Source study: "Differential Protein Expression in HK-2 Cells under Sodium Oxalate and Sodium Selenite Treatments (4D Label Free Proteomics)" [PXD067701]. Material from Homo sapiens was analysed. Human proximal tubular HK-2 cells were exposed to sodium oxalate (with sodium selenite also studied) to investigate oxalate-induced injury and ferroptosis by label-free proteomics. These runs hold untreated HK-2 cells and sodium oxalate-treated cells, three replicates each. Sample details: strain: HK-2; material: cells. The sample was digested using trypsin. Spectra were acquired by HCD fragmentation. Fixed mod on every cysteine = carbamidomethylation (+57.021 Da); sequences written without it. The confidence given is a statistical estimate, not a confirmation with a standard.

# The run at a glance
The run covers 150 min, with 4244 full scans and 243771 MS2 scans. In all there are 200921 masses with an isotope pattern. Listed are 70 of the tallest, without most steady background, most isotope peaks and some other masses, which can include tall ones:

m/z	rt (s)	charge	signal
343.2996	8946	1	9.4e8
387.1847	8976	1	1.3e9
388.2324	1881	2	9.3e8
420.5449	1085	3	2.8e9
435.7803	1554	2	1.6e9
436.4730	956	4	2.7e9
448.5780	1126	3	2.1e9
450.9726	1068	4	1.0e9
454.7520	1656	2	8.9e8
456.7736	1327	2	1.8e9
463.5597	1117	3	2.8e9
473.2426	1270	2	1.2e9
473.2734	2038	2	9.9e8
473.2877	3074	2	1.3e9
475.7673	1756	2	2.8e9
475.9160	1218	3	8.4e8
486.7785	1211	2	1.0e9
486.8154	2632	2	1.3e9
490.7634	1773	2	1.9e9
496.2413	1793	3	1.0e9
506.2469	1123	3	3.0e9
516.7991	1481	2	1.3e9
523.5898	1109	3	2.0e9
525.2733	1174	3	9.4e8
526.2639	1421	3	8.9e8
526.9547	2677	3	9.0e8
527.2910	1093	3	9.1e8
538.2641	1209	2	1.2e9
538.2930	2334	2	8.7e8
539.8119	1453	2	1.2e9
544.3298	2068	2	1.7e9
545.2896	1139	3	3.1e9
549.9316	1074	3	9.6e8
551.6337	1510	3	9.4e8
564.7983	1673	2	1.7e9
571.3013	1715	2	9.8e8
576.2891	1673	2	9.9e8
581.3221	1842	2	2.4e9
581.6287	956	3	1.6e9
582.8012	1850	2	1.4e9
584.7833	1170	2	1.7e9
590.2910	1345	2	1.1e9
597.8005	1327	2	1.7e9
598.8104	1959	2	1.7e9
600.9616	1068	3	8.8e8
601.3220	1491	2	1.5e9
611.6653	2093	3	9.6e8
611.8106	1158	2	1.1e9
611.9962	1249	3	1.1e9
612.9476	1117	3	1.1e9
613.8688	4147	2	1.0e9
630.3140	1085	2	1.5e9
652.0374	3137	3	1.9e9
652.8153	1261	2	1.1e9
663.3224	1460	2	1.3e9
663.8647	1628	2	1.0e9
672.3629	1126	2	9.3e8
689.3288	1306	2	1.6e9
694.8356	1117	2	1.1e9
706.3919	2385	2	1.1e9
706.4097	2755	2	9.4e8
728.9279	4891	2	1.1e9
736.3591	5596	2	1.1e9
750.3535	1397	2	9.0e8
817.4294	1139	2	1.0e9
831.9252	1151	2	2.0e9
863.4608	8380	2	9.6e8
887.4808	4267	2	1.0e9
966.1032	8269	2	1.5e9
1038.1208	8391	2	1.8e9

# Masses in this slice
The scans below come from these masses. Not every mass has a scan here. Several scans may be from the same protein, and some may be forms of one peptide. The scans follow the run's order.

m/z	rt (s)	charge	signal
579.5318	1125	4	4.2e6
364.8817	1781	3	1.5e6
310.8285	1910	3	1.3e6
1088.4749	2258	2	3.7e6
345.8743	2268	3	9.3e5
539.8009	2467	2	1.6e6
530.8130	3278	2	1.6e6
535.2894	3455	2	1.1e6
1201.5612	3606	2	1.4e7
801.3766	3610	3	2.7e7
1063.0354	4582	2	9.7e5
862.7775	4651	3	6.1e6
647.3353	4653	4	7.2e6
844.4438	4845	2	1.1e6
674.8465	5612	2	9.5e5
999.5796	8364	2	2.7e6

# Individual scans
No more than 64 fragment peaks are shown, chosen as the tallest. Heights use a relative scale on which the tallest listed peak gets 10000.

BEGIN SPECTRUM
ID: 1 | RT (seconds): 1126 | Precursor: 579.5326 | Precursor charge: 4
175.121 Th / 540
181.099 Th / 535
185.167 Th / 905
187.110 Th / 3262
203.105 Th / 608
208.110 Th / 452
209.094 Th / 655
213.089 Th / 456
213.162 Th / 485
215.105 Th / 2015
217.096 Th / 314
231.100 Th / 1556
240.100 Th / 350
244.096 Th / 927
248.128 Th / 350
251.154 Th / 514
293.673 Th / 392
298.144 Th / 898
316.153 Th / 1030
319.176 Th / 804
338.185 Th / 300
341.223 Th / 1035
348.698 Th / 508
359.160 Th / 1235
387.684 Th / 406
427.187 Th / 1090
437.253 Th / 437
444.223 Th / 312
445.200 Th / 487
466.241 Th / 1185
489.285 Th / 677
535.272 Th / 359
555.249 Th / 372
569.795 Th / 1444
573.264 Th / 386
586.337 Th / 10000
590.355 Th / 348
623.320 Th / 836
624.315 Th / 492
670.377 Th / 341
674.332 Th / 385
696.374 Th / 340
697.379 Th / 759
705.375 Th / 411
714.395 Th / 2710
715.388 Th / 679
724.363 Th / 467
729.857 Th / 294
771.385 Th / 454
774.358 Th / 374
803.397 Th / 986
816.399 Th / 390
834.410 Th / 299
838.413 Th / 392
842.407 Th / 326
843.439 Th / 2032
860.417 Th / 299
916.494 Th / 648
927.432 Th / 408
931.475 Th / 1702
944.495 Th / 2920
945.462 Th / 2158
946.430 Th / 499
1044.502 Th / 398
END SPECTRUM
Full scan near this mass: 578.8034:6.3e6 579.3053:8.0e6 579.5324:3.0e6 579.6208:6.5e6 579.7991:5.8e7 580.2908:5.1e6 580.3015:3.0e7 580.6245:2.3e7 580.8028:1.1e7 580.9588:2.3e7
Annotated peaks: 175.121 (y1+) | 251.154 (b2+) | 338.185 (y2+) | 387.684 (b7++) | 437.253 (y3+) | 444.223 (b8++) | 535.272 (b10-H2O++) | 623.320 (y5+) | 724.363 (y6+) | 774.358 (b7+) | 838.413 (y7+)
Match: LHEAEGHIVTCETNTGEVYR
Confidence in the match: 0.90

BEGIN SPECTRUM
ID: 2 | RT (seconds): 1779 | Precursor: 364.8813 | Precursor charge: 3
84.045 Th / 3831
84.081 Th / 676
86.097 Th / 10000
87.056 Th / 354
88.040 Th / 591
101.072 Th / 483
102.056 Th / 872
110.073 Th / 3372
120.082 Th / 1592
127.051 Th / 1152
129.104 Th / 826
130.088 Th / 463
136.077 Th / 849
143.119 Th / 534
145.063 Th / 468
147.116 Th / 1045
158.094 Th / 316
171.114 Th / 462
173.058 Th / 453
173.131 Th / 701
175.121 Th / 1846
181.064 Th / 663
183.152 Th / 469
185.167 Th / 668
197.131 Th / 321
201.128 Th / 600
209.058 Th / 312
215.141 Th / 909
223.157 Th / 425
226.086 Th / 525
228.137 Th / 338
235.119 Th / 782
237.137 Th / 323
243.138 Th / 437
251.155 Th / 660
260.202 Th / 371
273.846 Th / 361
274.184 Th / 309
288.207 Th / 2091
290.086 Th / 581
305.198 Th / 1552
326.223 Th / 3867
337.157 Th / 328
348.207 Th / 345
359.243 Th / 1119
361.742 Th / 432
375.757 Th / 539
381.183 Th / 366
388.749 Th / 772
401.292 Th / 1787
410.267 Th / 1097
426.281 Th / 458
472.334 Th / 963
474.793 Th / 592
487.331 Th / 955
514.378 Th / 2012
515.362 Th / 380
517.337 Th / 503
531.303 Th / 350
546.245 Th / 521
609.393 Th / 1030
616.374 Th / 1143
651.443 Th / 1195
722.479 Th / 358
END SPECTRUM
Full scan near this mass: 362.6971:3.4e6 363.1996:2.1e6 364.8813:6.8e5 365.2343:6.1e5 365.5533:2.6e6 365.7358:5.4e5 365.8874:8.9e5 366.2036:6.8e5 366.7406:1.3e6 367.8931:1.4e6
Annotated peaks: 86.097 (imm L/I) | 88.040 (imm D) | 110.073 (imm H) | 145.063 (a2+) | 158.094 (y1-NH3+) | 173.058 (b2+) | 175.121 (y1+) | 273.846 (y7+++) | 288.207 (y2+) | 305.198 (y5++) | 348.207 (int(PLH)) | 359.243 (y3+) | 361.742 (y6++) | 410.267 (y7++) | 472.334 (y4+) | 609.393 (y5+) | 722.479 (y6+)
Match: GDTPLHIAIR
Confidence in the match: 0.99

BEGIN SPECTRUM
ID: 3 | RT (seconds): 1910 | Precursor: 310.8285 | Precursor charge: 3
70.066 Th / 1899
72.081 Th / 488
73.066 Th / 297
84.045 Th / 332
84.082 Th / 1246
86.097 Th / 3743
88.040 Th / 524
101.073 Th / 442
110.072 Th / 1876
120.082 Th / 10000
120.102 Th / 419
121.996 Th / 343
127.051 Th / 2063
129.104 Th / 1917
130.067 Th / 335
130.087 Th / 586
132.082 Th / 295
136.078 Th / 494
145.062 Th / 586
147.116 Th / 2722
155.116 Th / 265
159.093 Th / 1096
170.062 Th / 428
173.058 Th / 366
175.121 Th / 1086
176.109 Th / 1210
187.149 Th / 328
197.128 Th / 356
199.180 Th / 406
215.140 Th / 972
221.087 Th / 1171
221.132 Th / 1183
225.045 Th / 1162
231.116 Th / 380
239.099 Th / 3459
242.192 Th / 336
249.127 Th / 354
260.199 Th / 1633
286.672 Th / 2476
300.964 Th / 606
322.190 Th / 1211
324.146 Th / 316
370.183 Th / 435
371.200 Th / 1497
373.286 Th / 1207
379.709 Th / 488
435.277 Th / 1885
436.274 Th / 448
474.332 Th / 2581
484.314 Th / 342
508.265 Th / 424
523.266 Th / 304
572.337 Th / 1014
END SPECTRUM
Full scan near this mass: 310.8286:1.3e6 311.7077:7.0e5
Annotated peaks: 86.097 (imm L/I) | 88.040 (imm D) | 110.072 (imm H) | 120.082 (imm F) | 145.062 (a2+) | 159.093 (imm W) | 173.058 (b2+) | 175.121 (y1+) | 286.672 (y4++) | 322.190 (y2+) | 324.146 (int(WH)) | 371.200 (y5-NH3++) | 379.709 (y5++) | 435.277 (y3+) | 572.337 (y4+)
Match: GDWHLFR
Confidence in the match: 0.98

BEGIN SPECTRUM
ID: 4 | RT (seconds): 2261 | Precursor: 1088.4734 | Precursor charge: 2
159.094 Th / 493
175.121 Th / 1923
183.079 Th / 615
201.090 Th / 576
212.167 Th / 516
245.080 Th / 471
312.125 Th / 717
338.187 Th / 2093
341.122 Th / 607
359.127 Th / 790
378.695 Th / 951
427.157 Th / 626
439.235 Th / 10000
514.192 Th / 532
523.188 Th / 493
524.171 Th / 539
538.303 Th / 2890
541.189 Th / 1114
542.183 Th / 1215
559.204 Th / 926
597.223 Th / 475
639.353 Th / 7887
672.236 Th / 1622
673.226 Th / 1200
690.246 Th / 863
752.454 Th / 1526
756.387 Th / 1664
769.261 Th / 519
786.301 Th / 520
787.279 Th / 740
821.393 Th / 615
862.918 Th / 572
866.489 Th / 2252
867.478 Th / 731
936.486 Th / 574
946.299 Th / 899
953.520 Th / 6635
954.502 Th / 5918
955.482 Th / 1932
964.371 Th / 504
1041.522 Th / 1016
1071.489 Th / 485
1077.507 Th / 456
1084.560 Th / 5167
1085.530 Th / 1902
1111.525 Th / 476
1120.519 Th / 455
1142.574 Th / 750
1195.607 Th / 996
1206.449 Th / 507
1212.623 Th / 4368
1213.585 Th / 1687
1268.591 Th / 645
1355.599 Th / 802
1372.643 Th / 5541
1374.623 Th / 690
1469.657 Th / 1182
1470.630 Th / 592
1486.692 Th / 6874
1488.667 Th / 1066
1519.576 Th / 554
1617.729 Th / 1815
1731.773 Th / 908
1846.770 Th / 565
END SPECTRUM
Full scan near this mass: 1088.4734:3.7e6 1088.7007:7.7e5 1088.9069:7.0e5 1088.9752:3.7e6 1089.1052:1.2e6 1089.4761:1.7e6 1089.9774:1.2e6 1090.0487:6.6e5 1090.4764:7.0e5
Annotated peaks: 175.121 (y1+) | 183.079 (b2-H2O+) | 201.090 (b2+) | 245.080 (int(ED)) | 312.125 (b3-H2O+) | 338.187 (y2+) | 427.157 (b4-H2O+) | 439.235 (y3+) | 538.303 (y4+) | 541.189 (b5-H2O+) | 542.183 (b5-NH3+) | 559.204 (b5+) | 639.353 (y5+) | 672.236 (b6-H2O+) | 673.226 (b6-NH3+) | 690.246 (b6+) | 787.279 (b7-NH3+) | 866.489 (y7+) | 936.486 (y8-NH3+) | 946.299 (b8-H2O+) | 953.520 (y8+) | 1084.560 (y9+) | 1195.607 (y10-NH3+) | 1212.623 (y10+) | 1355.599 (y11-NH3+) | 1372.643 (y11+) | 1469.657 (y12-NH3+) | 1486.692 (y12+) | 1519.576 (b13-H2O+) | 1617.729 (y13+) | 1731.773 (y14+) | 1846.770 (y15+)
Match: EAEDNMNCQMSNITVTYR
Confidence in the match: 0.99

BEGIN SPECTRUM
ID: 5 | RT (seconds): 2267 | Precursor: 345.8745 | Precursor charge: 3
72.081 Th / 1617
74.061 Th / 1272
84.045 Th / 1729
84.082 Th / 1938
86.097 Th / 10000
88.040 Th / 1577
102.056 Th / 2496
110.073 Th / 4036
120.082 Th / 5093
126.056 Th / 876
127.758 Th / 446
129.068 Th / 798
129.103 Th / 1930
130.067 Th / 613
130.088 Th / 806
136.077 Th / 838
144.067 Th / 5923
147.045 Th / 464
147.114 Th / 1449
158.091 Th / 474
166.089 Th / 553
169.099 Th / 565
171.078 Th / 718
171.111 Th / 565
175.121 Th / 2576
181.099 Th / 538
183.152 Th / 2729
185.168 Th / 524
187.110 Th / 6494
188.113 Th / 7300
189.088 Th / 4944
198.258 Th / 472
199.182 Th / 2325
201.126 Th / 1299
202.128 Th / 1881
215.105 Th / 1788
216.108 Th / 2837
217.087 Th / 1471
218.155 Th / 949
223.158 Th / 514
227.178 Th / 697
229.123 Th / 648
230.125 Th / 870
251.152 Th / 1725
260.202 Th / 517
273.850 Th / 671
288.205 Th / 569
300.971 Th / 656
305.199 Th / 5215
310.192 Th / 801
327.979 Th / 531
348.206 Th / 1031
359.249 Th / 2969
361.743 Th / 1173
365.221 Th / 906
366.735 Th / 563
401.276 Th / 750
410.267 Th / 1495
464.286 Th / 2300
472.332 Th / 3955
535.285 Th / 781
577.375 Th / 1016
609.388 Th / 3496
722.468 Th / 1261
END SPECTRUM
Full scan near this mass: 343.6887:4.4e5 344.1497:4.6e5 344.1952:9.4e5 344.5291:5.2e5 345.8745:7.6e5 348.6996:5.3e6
Against scan 2, this peptide measures about 57.02 Da lighter. Recurring here: scan 2's y2+, y3+, y4+, y5+, y5++, y6+, y6++ and y7++.
Annotated peaks: 74.061 (imm T) | 86.097 (imm L/I) | 88.040 (a1+) | 110.073 (imm H) | 158.091 (y1-NH3+) | 175.121 (y1+) | 189.088 (a2+) | 217.087 (b2+) | 288.205 (y2+) | 305.199 (y5++) | 348.206 (int(PLH)) | 359.249 (y3+) | 361.743 (y6++) | 410.267 (y7++) | 472.332 (y4+) | 609.388 (y5+) | 722.468 (y6+)
Match: DTPLHIAIR
Confidence in the match: 0.99

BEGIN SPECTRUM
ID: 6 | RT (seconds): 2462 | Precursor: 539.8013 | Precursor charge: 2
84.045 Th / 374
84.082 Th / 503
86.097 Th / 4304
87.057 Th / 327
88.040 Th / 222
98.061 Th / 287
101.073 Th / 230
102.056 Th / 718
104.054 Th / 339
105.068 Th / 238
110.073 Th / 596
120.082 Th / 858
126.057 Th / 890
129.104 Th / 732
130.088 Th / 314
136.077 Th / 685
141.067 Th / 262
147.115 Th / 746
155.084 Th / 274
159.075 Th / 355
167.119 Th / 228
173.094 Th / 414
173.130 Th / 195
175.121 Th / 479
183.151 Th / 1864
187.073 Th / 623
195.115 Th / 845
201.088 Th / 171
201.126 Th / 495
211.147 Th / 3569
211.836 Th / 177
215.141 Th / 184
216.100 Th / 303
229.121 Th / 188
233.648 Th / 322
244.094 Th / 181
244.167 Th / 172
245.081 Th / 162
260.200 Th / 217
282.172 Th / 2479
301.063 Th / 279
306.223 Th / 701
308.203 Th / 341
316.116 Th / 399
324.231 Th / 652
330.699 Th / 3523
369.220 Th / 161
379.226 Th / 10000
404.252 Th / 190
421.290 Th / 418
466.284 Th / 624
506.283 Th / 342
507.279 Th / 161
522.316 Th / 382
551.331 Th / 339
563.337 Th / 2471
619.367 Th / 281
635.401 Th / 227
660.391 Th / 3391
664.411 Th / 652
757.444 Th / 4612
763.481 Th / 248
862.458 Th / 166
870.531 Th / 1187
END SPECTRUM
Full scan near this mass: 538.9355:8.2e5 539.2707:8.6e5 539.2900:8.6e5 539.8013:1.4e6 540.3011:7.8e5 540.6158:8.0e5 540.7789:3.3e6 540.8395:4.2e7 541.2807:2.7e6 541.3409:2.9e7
Annotated peaks: 84.045 (imm E-H2O) | 84.082 (imm K-NH3) | 86.097 (imm L/I) | 88.040 (imm D) | 102.056 (imm E) | 120.082 (imm F) | 129.104 (y1-H2O+) | 130.088 (y1-NH3+) | 147.115 (y1+) | 159.075 (a2+) | 187.073 (b2+) | 316.116 (b3+) | 404.252 (y4+) | 551.331 (y5+) | 664.411 (y6+) | 763.481 (y7+)
Match: ADEVLFTGVK
Confidence in the match: 0.60

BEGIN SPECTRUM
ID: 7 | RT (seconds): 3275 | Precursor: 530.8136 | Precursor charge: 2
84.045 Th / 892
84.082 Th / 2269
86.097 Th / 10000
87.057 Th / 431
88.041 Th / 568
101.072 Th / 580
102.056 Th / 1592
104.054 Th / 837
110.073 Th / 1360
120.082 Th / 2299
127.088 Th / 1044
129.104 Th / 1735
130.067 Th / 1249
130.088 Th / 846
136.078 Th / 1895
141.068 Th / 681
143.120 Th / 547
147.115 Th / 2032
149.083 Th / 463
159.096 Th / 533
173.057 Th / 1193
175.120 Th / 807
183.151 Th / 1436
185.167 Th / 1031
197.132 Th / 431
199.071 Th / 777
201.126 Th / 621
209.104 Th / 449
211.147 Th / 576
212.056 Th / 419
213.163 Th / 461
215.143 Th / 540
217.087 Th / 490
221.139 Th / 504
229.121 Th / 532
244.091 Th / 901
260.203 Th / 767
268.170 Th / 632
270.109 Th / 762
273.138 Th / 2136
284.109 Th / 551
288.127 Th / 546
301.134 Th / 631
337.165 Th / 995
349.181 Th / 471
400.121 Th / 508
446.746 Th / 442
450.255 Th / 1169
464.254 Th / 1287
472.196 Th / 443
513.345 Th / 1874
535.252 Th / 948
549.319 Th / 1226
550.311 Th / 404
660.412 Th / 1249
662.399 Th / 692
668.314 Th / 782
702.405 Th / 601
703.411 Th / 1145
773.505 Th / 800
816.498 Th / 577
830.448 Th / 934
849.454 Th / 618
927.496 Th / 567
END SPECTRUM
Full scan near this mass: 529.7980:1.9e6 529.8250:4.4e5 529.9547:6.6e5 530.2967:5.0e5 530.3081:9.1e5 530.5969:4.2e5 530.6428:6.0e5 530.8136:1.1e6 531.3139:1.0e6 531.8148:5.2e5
Annotated peaks: 84.045 (imm E-H2O) | 84.082 (imm K-NH3) | 86.097 (imm L/I) | 102.056 (imm E) | 120.082 (imm F) | 129.104 (y1-H2O+) | 130.088 (y1-NH3+) | 141.068 (b2-H2O+) | 147.115 (y1+) | 270.109 (b3-H2O+) | 513.345 (y5+) | 660.412 (y6+) | 773.505 (y7+)
Match: ASELFPAVVK
Confidence in the match: 0.80

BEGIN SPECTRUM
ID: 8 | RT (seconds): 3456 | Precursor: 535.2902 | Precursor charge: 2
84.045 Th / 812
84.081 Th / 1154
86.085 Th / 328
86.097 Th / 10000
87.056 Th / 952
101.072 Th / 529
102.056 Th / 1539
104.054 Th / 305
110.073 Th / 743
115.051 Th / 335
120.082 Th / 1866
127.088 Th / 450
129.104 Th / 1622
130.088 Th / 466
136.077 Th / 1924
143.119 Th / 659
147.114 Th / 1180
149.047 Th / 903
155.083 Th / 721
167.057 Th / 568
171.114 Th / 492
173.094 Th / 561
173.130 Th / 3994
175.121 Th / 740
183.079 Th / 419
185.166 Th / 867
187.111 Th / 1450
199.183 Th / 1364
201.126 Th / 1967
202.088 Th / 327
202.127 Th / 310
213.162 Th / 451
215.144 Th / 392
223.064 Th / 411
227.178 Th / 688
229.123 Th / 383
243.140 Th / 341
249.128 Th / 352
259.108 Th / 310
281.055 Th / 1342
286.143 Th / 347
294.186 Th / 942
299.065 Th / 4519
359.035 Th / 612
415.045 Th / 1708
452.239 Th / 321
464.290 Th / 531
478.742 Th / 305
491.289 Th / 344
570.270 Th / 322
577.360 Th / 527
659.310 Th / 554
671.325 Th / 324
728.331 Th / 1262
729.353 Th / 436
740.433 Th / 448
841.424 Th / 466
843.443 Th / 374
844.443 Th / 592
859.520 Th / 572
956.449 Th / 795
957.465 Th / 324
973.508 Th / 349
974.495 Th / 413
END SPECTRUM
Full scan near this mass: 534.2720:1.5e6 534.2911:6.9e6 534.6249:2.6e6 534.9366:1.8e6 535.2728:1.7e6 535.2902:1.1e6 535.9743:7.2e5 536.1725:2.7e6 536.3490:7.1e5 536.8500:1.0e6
Annotated peaks: 84.045 (imm E-H2O) | 84.081 (imm K-NH3) | 86.097 (imm L/I) | 102.056 (a1+) | 120.082 (imm F) | 129.104 (y1-H2O+) | 130.088 (y1-NH3+) | 136.077 (imm Y) | 147.114 (y1+) | 173.094 (a2+) | 183.079 (b2-H2O+) | 294.186 (y2+) | 464.290 (y4+) | 577.360 (y5+) | 659.310 (b6-H2O+) | 740.433 (y6+)
Match: EAEYLAVFK
Confidence in the match: 0.80

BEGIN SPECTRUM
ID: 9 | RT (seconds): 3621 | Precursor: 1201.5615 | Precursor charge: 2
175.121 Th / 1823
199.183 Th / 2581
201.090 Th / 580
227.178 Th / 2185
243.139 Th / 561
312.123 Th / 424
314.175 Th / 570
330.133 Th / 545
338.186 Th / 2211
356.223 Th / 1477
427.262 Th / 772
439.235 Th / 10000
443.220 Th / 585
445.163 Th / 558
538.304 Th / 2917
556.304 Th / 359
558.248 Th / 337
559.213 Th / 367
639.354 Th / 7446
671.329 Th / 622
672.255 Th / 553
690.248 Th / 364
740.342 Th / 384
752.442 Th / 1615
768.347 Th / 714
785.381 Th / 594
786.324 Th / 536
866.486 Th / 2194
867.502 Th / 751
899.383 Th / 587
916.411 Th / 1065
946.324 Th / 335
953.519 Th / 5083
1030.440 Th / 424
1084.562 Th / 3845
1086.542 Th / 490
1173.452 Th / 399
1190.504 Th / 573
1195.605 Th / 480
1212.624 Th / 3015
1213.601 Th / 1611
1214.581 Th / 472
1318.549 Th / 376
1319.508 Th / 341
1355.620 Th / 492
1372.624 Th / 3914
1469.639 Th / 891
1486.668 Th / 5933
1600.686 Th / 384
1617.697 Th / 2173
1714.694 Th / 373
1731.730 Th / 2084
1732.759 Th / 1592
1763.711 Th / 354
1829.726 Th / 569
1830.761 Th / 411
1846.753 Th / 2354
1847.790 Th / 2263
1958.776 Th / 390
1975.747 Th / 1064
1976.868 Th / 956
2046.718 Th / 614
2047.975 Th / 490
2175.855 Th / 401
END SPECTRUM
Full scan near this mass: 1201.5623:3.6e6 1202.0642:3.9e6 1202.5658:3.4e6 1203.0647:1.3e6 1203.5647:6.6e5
Compared with scan 4, this peptide measures about 226.18 Da heavier. Recurring here: that scan's y5+, y7+, y8+, y9+, y10+, y11+, y12+ and y13+. Moved by the same mass: that scan's b2+ to 427.262 (b4+ here), b5+ to 785.381 (b7+ here), b6+ to 916.411 (b8+ here).
Annotated peaks: 175.121 (y1+) | 199.183 (a2+) | 201.090 (int(EA)) | 227.178 (b2+) | 243.139 (int(IE)) | 312.123 (int(EAE-H2O)) | 314.175 (int(IEA)) | 330.133 (int(EAE)) | 338.186 (y2+) | 356.223 (b3+) | 427.262 (b4+) | 439.235 (y3+) | 443.220 (int(IEAE)) | 445.163 (int(EAED)) | 538.304 (y4+) | 556.304 (b5+) | 639.354 (y5+) | 671.329 (b6+) | 752.442 (y6+) | 768.347 (b7-NH3+) | 785.381 (b7+) | 866.486 (y7+) | 899.383 (b8-NH3+) | 916.411 (b8+) | 953.519 (y8+) | 1030.440 (b9+) | 1084.562 (y9+) | 1173.452 (b10-NH3+) | 1190.504 (b10+) | 1195.605 (y10-NH3+) | 1212.624 (y10+) | 1318.549 (b11+) | 1355.620 (y11-NH3+) | 1372.624 (y11+) | 1469.639 (y12-NH3+) | 1486.668 (y12+) | 1600.686 (y13-NH3+) | 1617.697 (y13+) | 1731.730 (y14+) | 1763.711 (b15+) | 1847.790 (b16-NH3+) | 1958.776 (y16-NH3+)
Match: LIEAEDNMNCQMSNITVTYR
Confidence in the match: 0.99

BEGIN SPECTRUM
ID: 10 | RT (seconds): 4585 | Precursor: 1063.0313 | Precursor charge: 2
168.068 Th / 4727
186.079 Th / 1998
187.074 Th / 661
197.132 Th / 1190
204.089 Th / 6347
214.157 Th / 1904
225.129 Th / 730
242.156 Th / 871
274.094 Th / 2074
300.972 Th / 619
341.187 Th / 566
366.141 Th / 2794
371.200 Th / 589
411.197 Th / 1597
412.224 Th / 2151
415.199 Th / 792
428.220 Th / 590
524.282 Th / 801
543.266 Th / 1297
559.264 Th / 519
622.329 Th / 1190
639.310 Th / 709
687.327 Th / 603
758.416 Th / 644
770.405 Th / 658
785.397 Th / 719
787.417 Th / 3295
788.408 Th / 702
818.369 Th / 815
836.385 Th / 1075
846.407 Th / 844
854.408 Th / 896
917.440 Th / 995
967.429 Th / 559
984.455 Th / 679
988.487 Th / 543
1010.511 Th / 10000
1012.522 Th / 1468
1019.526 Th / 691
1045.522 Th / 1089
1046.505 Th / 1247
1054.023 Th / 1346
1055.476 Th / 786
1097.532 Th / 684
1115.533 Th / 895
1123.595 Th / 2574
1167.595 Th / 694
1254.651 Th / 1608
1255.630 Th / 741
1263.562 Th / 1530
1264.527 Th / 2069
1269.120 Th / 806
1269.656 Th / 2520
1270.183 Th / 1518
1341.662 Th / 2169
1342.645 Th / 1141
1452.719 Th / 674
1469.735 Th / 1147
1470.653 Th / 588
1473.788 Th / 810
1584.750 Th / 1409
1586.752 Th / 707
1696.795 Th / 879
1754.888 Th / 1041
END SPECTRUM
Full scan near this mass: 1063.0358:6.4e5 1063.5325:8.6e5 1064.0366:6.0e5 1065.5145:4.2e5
Annotated peaks: 214.157 (a2+) | 225.129 (b2-NH3+) | 242.156 (b2+) | 371.200 (b3+) | 411.197 (b4-NH3+) | 428.220 (b4+) | 524.282 (b5-NH3+) | 622.329 (y5+) | 639.310 (b6-NH3+) | 785.397 (y6+) | 854.408 (b8-NH3+) | 984.455 (b9-H2O+) | 1010.511 (y8+) | 1054.023 (precursor-H2O++) | 1097.532 (b10-H2O+) | 1123.595 (y9+) | 1254.651 (y10+) | 1341.662 (y11+) | 1452.719 (y12-NH3+) | 1469.735 (y12+) | 1584.750 (y13+) | 1754.888 (y15+)
Match: QIEGLDQSMLPQYCTTIK
Confidence in the match: 0.99

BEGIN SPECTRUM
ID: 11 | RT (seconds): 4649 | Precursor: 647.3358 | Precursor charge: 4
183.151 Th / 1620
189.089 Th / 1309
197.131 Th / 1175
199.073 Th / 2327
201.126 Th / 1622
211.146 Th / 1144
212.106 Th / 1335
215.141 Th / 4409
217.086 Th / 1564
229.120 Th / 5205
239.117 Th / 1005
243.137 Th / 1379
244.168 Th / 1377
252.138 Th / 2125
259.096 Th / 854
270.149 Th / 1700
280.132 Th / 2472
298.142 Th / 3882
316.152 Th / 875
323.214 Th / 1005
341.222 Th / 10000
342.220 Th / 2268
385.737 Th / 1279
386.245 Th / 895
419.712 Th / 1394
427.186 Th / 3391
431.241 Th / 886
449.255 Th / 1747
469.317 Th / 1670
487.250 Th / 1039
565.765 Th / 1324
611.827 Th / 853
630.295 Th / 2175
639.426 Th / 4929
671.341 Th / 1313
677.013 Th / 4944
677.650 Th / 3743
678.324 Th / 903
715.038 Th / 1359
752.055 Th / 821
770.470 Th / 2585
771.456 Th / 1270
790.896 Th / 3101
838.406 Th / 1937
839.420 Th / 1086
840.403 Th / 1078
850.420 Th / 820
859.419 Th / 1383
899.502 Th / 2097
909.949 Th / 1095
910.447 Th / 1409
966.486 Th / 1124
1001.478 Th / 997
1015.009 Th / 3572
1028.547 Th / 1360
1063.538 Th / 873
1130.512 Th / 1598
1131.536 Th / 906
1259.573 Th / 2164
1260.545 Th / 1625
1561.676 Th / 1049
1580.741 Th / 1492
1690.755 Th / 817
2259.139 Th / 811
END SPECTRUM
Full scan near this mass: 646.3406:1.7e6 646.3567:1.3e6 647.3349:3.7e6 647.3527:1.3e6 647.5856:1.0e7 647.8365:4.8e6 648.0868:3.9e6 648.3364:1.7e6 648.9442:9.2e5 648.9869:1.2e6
Annotated peaks: 183.151 (int(LP-CO)) | 189.089 (a2+) | 197.131 (int(LT-H2O)) | 199.073 (b2-H2O+) | 201.126 (int(VE-CO)) | 211.146 (int(LP)) | 215.141 (int(LT)) | 217.086 (b2+) | 229.120 (int(VE)) | 239.117 (int(TH)) | 243.137 (int(EL)) | 244.168 (y2+) | 259.096 (int(EE)) | 298.142 (b3-H2O+) | 316.152 (b3+) | 341.222 (y3+) | 385.737 (y7++) | 427.186 (b4-H2O+) | 449.255 (int(PLTH)) | 469.317 (y4+) | 639.426 (y6+) | 677.013 (y17+++) | 770.470 (y7+) | 790.896 (y13++) | 850.420 (y14-H2O++) | 859.419 (y14++) | 899.502 (y8+) | 909.949 (y15++) | 910.447 (y15++ 13C) | 966.486 (y16++) | 1015.009 (y17++) | 1028.547 (y9+) | 1580.741 (y13+)
Match: ESVELPLTHPEYYEEMGIKPPK
Confidence in the match: 0.99

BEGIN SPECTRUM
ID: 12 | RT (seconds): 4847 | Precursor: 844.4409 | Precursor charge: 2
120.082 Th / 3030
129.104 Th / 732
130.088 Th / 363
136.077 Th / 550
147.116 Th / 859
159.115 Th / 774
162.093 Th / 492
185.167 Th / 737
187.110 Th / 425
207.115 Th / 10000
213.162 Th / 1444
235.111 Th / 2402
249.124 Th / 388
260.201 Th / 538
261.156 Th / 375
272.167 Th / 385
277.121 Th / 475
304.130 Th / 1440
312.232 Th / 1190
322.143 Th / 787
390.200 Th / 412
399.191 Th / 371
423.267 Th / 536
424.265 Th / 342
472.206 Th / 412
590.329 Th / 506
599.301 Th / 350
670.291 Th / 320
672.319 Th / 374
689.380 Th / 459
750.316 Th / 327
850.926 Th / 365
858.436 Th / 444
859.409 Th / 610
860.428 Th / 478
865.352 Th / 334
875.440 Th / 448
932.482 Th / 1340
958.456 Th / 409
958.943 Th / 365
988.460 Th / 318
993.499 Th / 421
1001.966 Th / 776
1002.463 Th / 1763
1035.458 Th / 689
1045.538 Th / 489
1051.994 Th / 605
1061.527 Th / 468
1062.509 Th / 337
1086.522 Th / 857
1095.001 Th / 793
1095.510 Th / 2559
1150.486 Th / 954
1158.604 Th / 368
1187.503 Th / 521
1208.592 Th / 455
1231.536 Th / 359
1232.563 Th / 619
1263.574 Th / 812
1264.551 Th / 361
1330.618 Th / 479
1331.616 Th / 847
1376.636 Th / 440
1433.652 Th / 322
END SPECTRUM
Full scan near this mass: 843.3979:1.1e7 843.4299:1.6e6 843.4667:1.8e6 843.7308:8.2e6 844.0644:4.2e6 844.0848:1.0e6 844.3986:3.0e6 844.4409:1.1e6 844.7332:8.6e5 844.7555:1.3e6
Annotated peaks: 129.104 (y1-H2O+) | 130.088 (y1-NH3+) | 147.116 (y1+) | 185.167 (a2+) | 213.162 (b2+) | 312.232 (b3+) | 390.200 (y3+) | 750.316 (y6+) | 865.352 (y7+) | 1035.458 (y9+) | 1150.486 (y10+) | 1263.574 (y11+) | 1376.636 (y12+)
Match: LVVIIDGLDACEQDK
Confidence in the match: 0.99

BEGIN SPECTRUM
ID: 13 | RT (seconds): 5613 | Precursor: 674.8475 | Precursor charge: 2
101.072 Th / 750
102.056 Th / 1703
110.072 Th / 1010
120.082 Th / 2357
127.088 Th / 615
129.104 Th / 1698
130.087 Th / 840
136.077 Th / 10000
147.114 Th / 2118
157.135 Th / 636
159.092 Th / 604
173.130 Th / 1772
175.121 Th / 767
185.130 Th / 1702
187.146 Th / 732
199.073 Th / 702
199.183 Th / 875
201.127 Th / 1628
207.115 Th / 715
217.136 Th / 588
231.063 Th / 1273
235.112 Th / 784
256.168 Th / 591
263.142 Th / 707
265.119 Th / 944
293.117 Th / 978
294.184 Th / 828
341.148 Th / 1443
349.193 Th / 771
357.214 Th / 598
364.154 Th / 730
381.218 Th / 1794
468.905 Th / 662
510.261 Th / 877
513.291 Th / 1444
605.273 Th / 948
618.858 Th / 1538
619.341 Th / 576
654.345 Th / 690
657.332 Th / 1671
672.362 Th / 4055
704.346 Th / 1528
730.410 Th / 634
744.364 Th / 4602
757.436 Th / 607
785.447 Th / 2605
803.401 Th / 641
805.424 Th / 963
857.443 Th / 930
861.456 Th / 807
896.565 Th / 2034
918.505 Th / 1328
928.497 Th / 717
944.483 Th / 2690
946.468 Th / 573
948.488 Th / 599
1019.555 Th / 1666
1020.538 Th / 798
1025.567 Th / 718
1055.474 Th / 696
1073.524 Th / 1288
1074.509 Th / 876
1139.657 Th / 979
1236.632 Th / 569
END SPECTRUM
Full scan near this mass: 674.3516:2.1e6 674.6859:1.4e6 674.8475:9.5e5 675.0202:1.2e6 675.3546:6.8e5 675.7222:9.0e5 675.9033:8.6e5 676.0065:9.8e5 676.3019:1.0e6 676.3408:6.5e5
Annotated peaks: 129.104 (y1-H2O+) | 130.087 (y1-NH3+) | 147.114 (y1+) | 201.127 (y2-NH3+) | 231.063 (b2+) | 349.193 (y3+) | 805.424 (y7+) | 918.505 (y8+) | 1019.555 (y9+)
Match: DDVTLDDLIMAK
Confidence in the match: 0.99

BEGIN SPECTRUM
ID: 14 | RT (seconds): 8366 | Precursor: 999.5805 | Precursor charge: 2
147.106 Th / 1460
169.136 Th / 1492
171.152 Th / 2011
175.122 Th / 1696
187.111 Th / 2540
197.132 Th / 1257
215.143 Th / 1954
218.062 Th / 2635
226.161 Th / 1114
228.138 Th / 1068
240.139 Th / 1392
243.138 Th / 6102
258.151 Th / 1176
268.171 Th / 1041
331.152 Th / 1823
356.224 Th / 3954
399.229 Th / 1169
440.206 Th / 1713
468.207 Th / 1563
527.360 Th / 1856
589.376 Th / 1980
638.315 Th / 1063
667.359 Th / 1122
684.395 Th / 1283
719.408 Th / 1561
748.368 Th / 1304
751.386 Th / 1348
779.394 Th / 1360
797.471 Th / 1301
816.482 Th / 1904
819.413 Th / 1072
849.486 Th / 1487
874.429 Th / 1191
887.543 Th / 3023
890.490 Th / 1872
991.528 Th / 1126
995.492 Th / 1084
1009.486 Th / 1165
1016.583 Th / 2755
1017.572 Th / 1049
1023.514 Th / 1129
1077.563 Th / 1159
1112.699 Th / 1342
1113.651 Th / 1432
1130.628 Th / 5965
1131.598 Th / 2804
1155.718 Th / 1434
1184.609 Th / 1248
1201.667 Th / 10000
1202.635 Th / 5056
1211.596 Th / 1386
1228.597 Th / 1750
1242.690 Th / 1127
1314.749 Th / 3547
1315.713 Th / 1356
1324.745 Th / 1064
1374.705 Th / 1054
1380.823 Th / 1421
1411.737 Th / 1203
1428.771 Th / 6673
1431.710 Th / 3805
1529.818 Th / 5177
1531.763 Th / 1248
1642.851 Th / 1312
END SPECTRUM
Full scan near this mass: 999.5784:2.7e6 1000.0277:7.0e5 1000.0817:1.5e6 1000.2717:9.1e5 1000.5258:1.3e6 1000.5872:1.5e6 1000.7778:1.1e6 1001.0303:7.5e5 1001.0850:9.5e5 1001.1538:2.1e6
Annotated peaks: 175.122 (y1+) | 215.143 (a2+) | 228.138 (int(NL)) | 243.138 (b2+) | 356.224 (b3+) | 589.376 (y5+) | 667.359 (b6-NH3+) | 684.395 (b6+) | 797.471 (b7+) | 816.482 (y7+) | 887.543 (y8+) | 1016.583 (y9+) | 1130.628 (y10+) | 1184.609 (y11-NH3+) | 1201.667 (y11+) | 1314.749 (y12+) | 1411.737 (y13-NH3+) | 1428.771 (y13+) | 1529.818 (y14+)
Match: LEILTNLANEANISTLLR
Confidence in the match: 0.99

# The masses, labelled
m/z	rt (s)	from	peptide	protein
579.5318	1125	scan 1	LHEAEGHIVTCETNTGEVYR	SNRPD3
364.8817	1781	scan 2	GDTPLHIAIR	KIDINS220
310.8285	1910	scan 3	GDWHLFR	KIDINS220
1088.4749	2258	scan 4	EAEDNMNCQMSNITVTYR	SNRPD3
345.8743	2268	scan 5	DTPLHIAIR	KIDINS220
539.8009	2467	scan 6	ADEVLFTGVK (uncertain)	SNX5, if the peptide is right
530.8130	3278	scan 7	ASELFPAVVK (uncertain)	AP3B1, if the peptide is right
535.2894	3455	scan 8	EAEYLAVFK (uncertain)	SNX5, if the peptide is right
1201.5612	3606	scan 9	LIEAEDNMNCQMSNITVTYR	SNRPD3
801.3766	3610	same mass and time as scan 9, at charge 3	LIEAEDNMNCQMSNITVTYR	SNRPD3
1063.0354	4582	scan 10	QIEGLDQSMLPQYCTTIK	KIDINS220
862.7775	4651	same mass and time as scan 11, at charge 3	ESVELPLTHPEYYEEMGIKPPK	PSMC1
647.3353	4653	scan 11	ESVELPLTHPEYYEEMGIKPPK	PSMC1
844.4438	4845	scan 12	LVVIIDGLDACEQDK	KIDINS220
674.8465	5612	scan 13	DDVTLDDLIMAK	PSMC1
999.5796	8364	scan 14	LEILTNLANEANISTLLR	AP3B1

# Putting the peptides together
- Scans 1, 4 and 9: 3 peptides of Small nuclear ribonucleoprotein Sm D3 (SNRPD3, P62318). These scans cover residues 10-29 and 32-51 of its 126 residues.
- Scans 2, 3, 5, 10 and 12: 5 peptides of Kinase D-interacting substrate of 220 kDa (KIDINS220, Q9ULH0). These scans cover residues 368-377, 769-783, 1221-1238 and 1264-1270 of its 1771 residues.
- Scans 11 and 13: 2 peptides of 26S proteasome regulatory subunit 4 (PSMC1, P62191). These scans cover residues 199-220 and 376-387 of its 440 residues.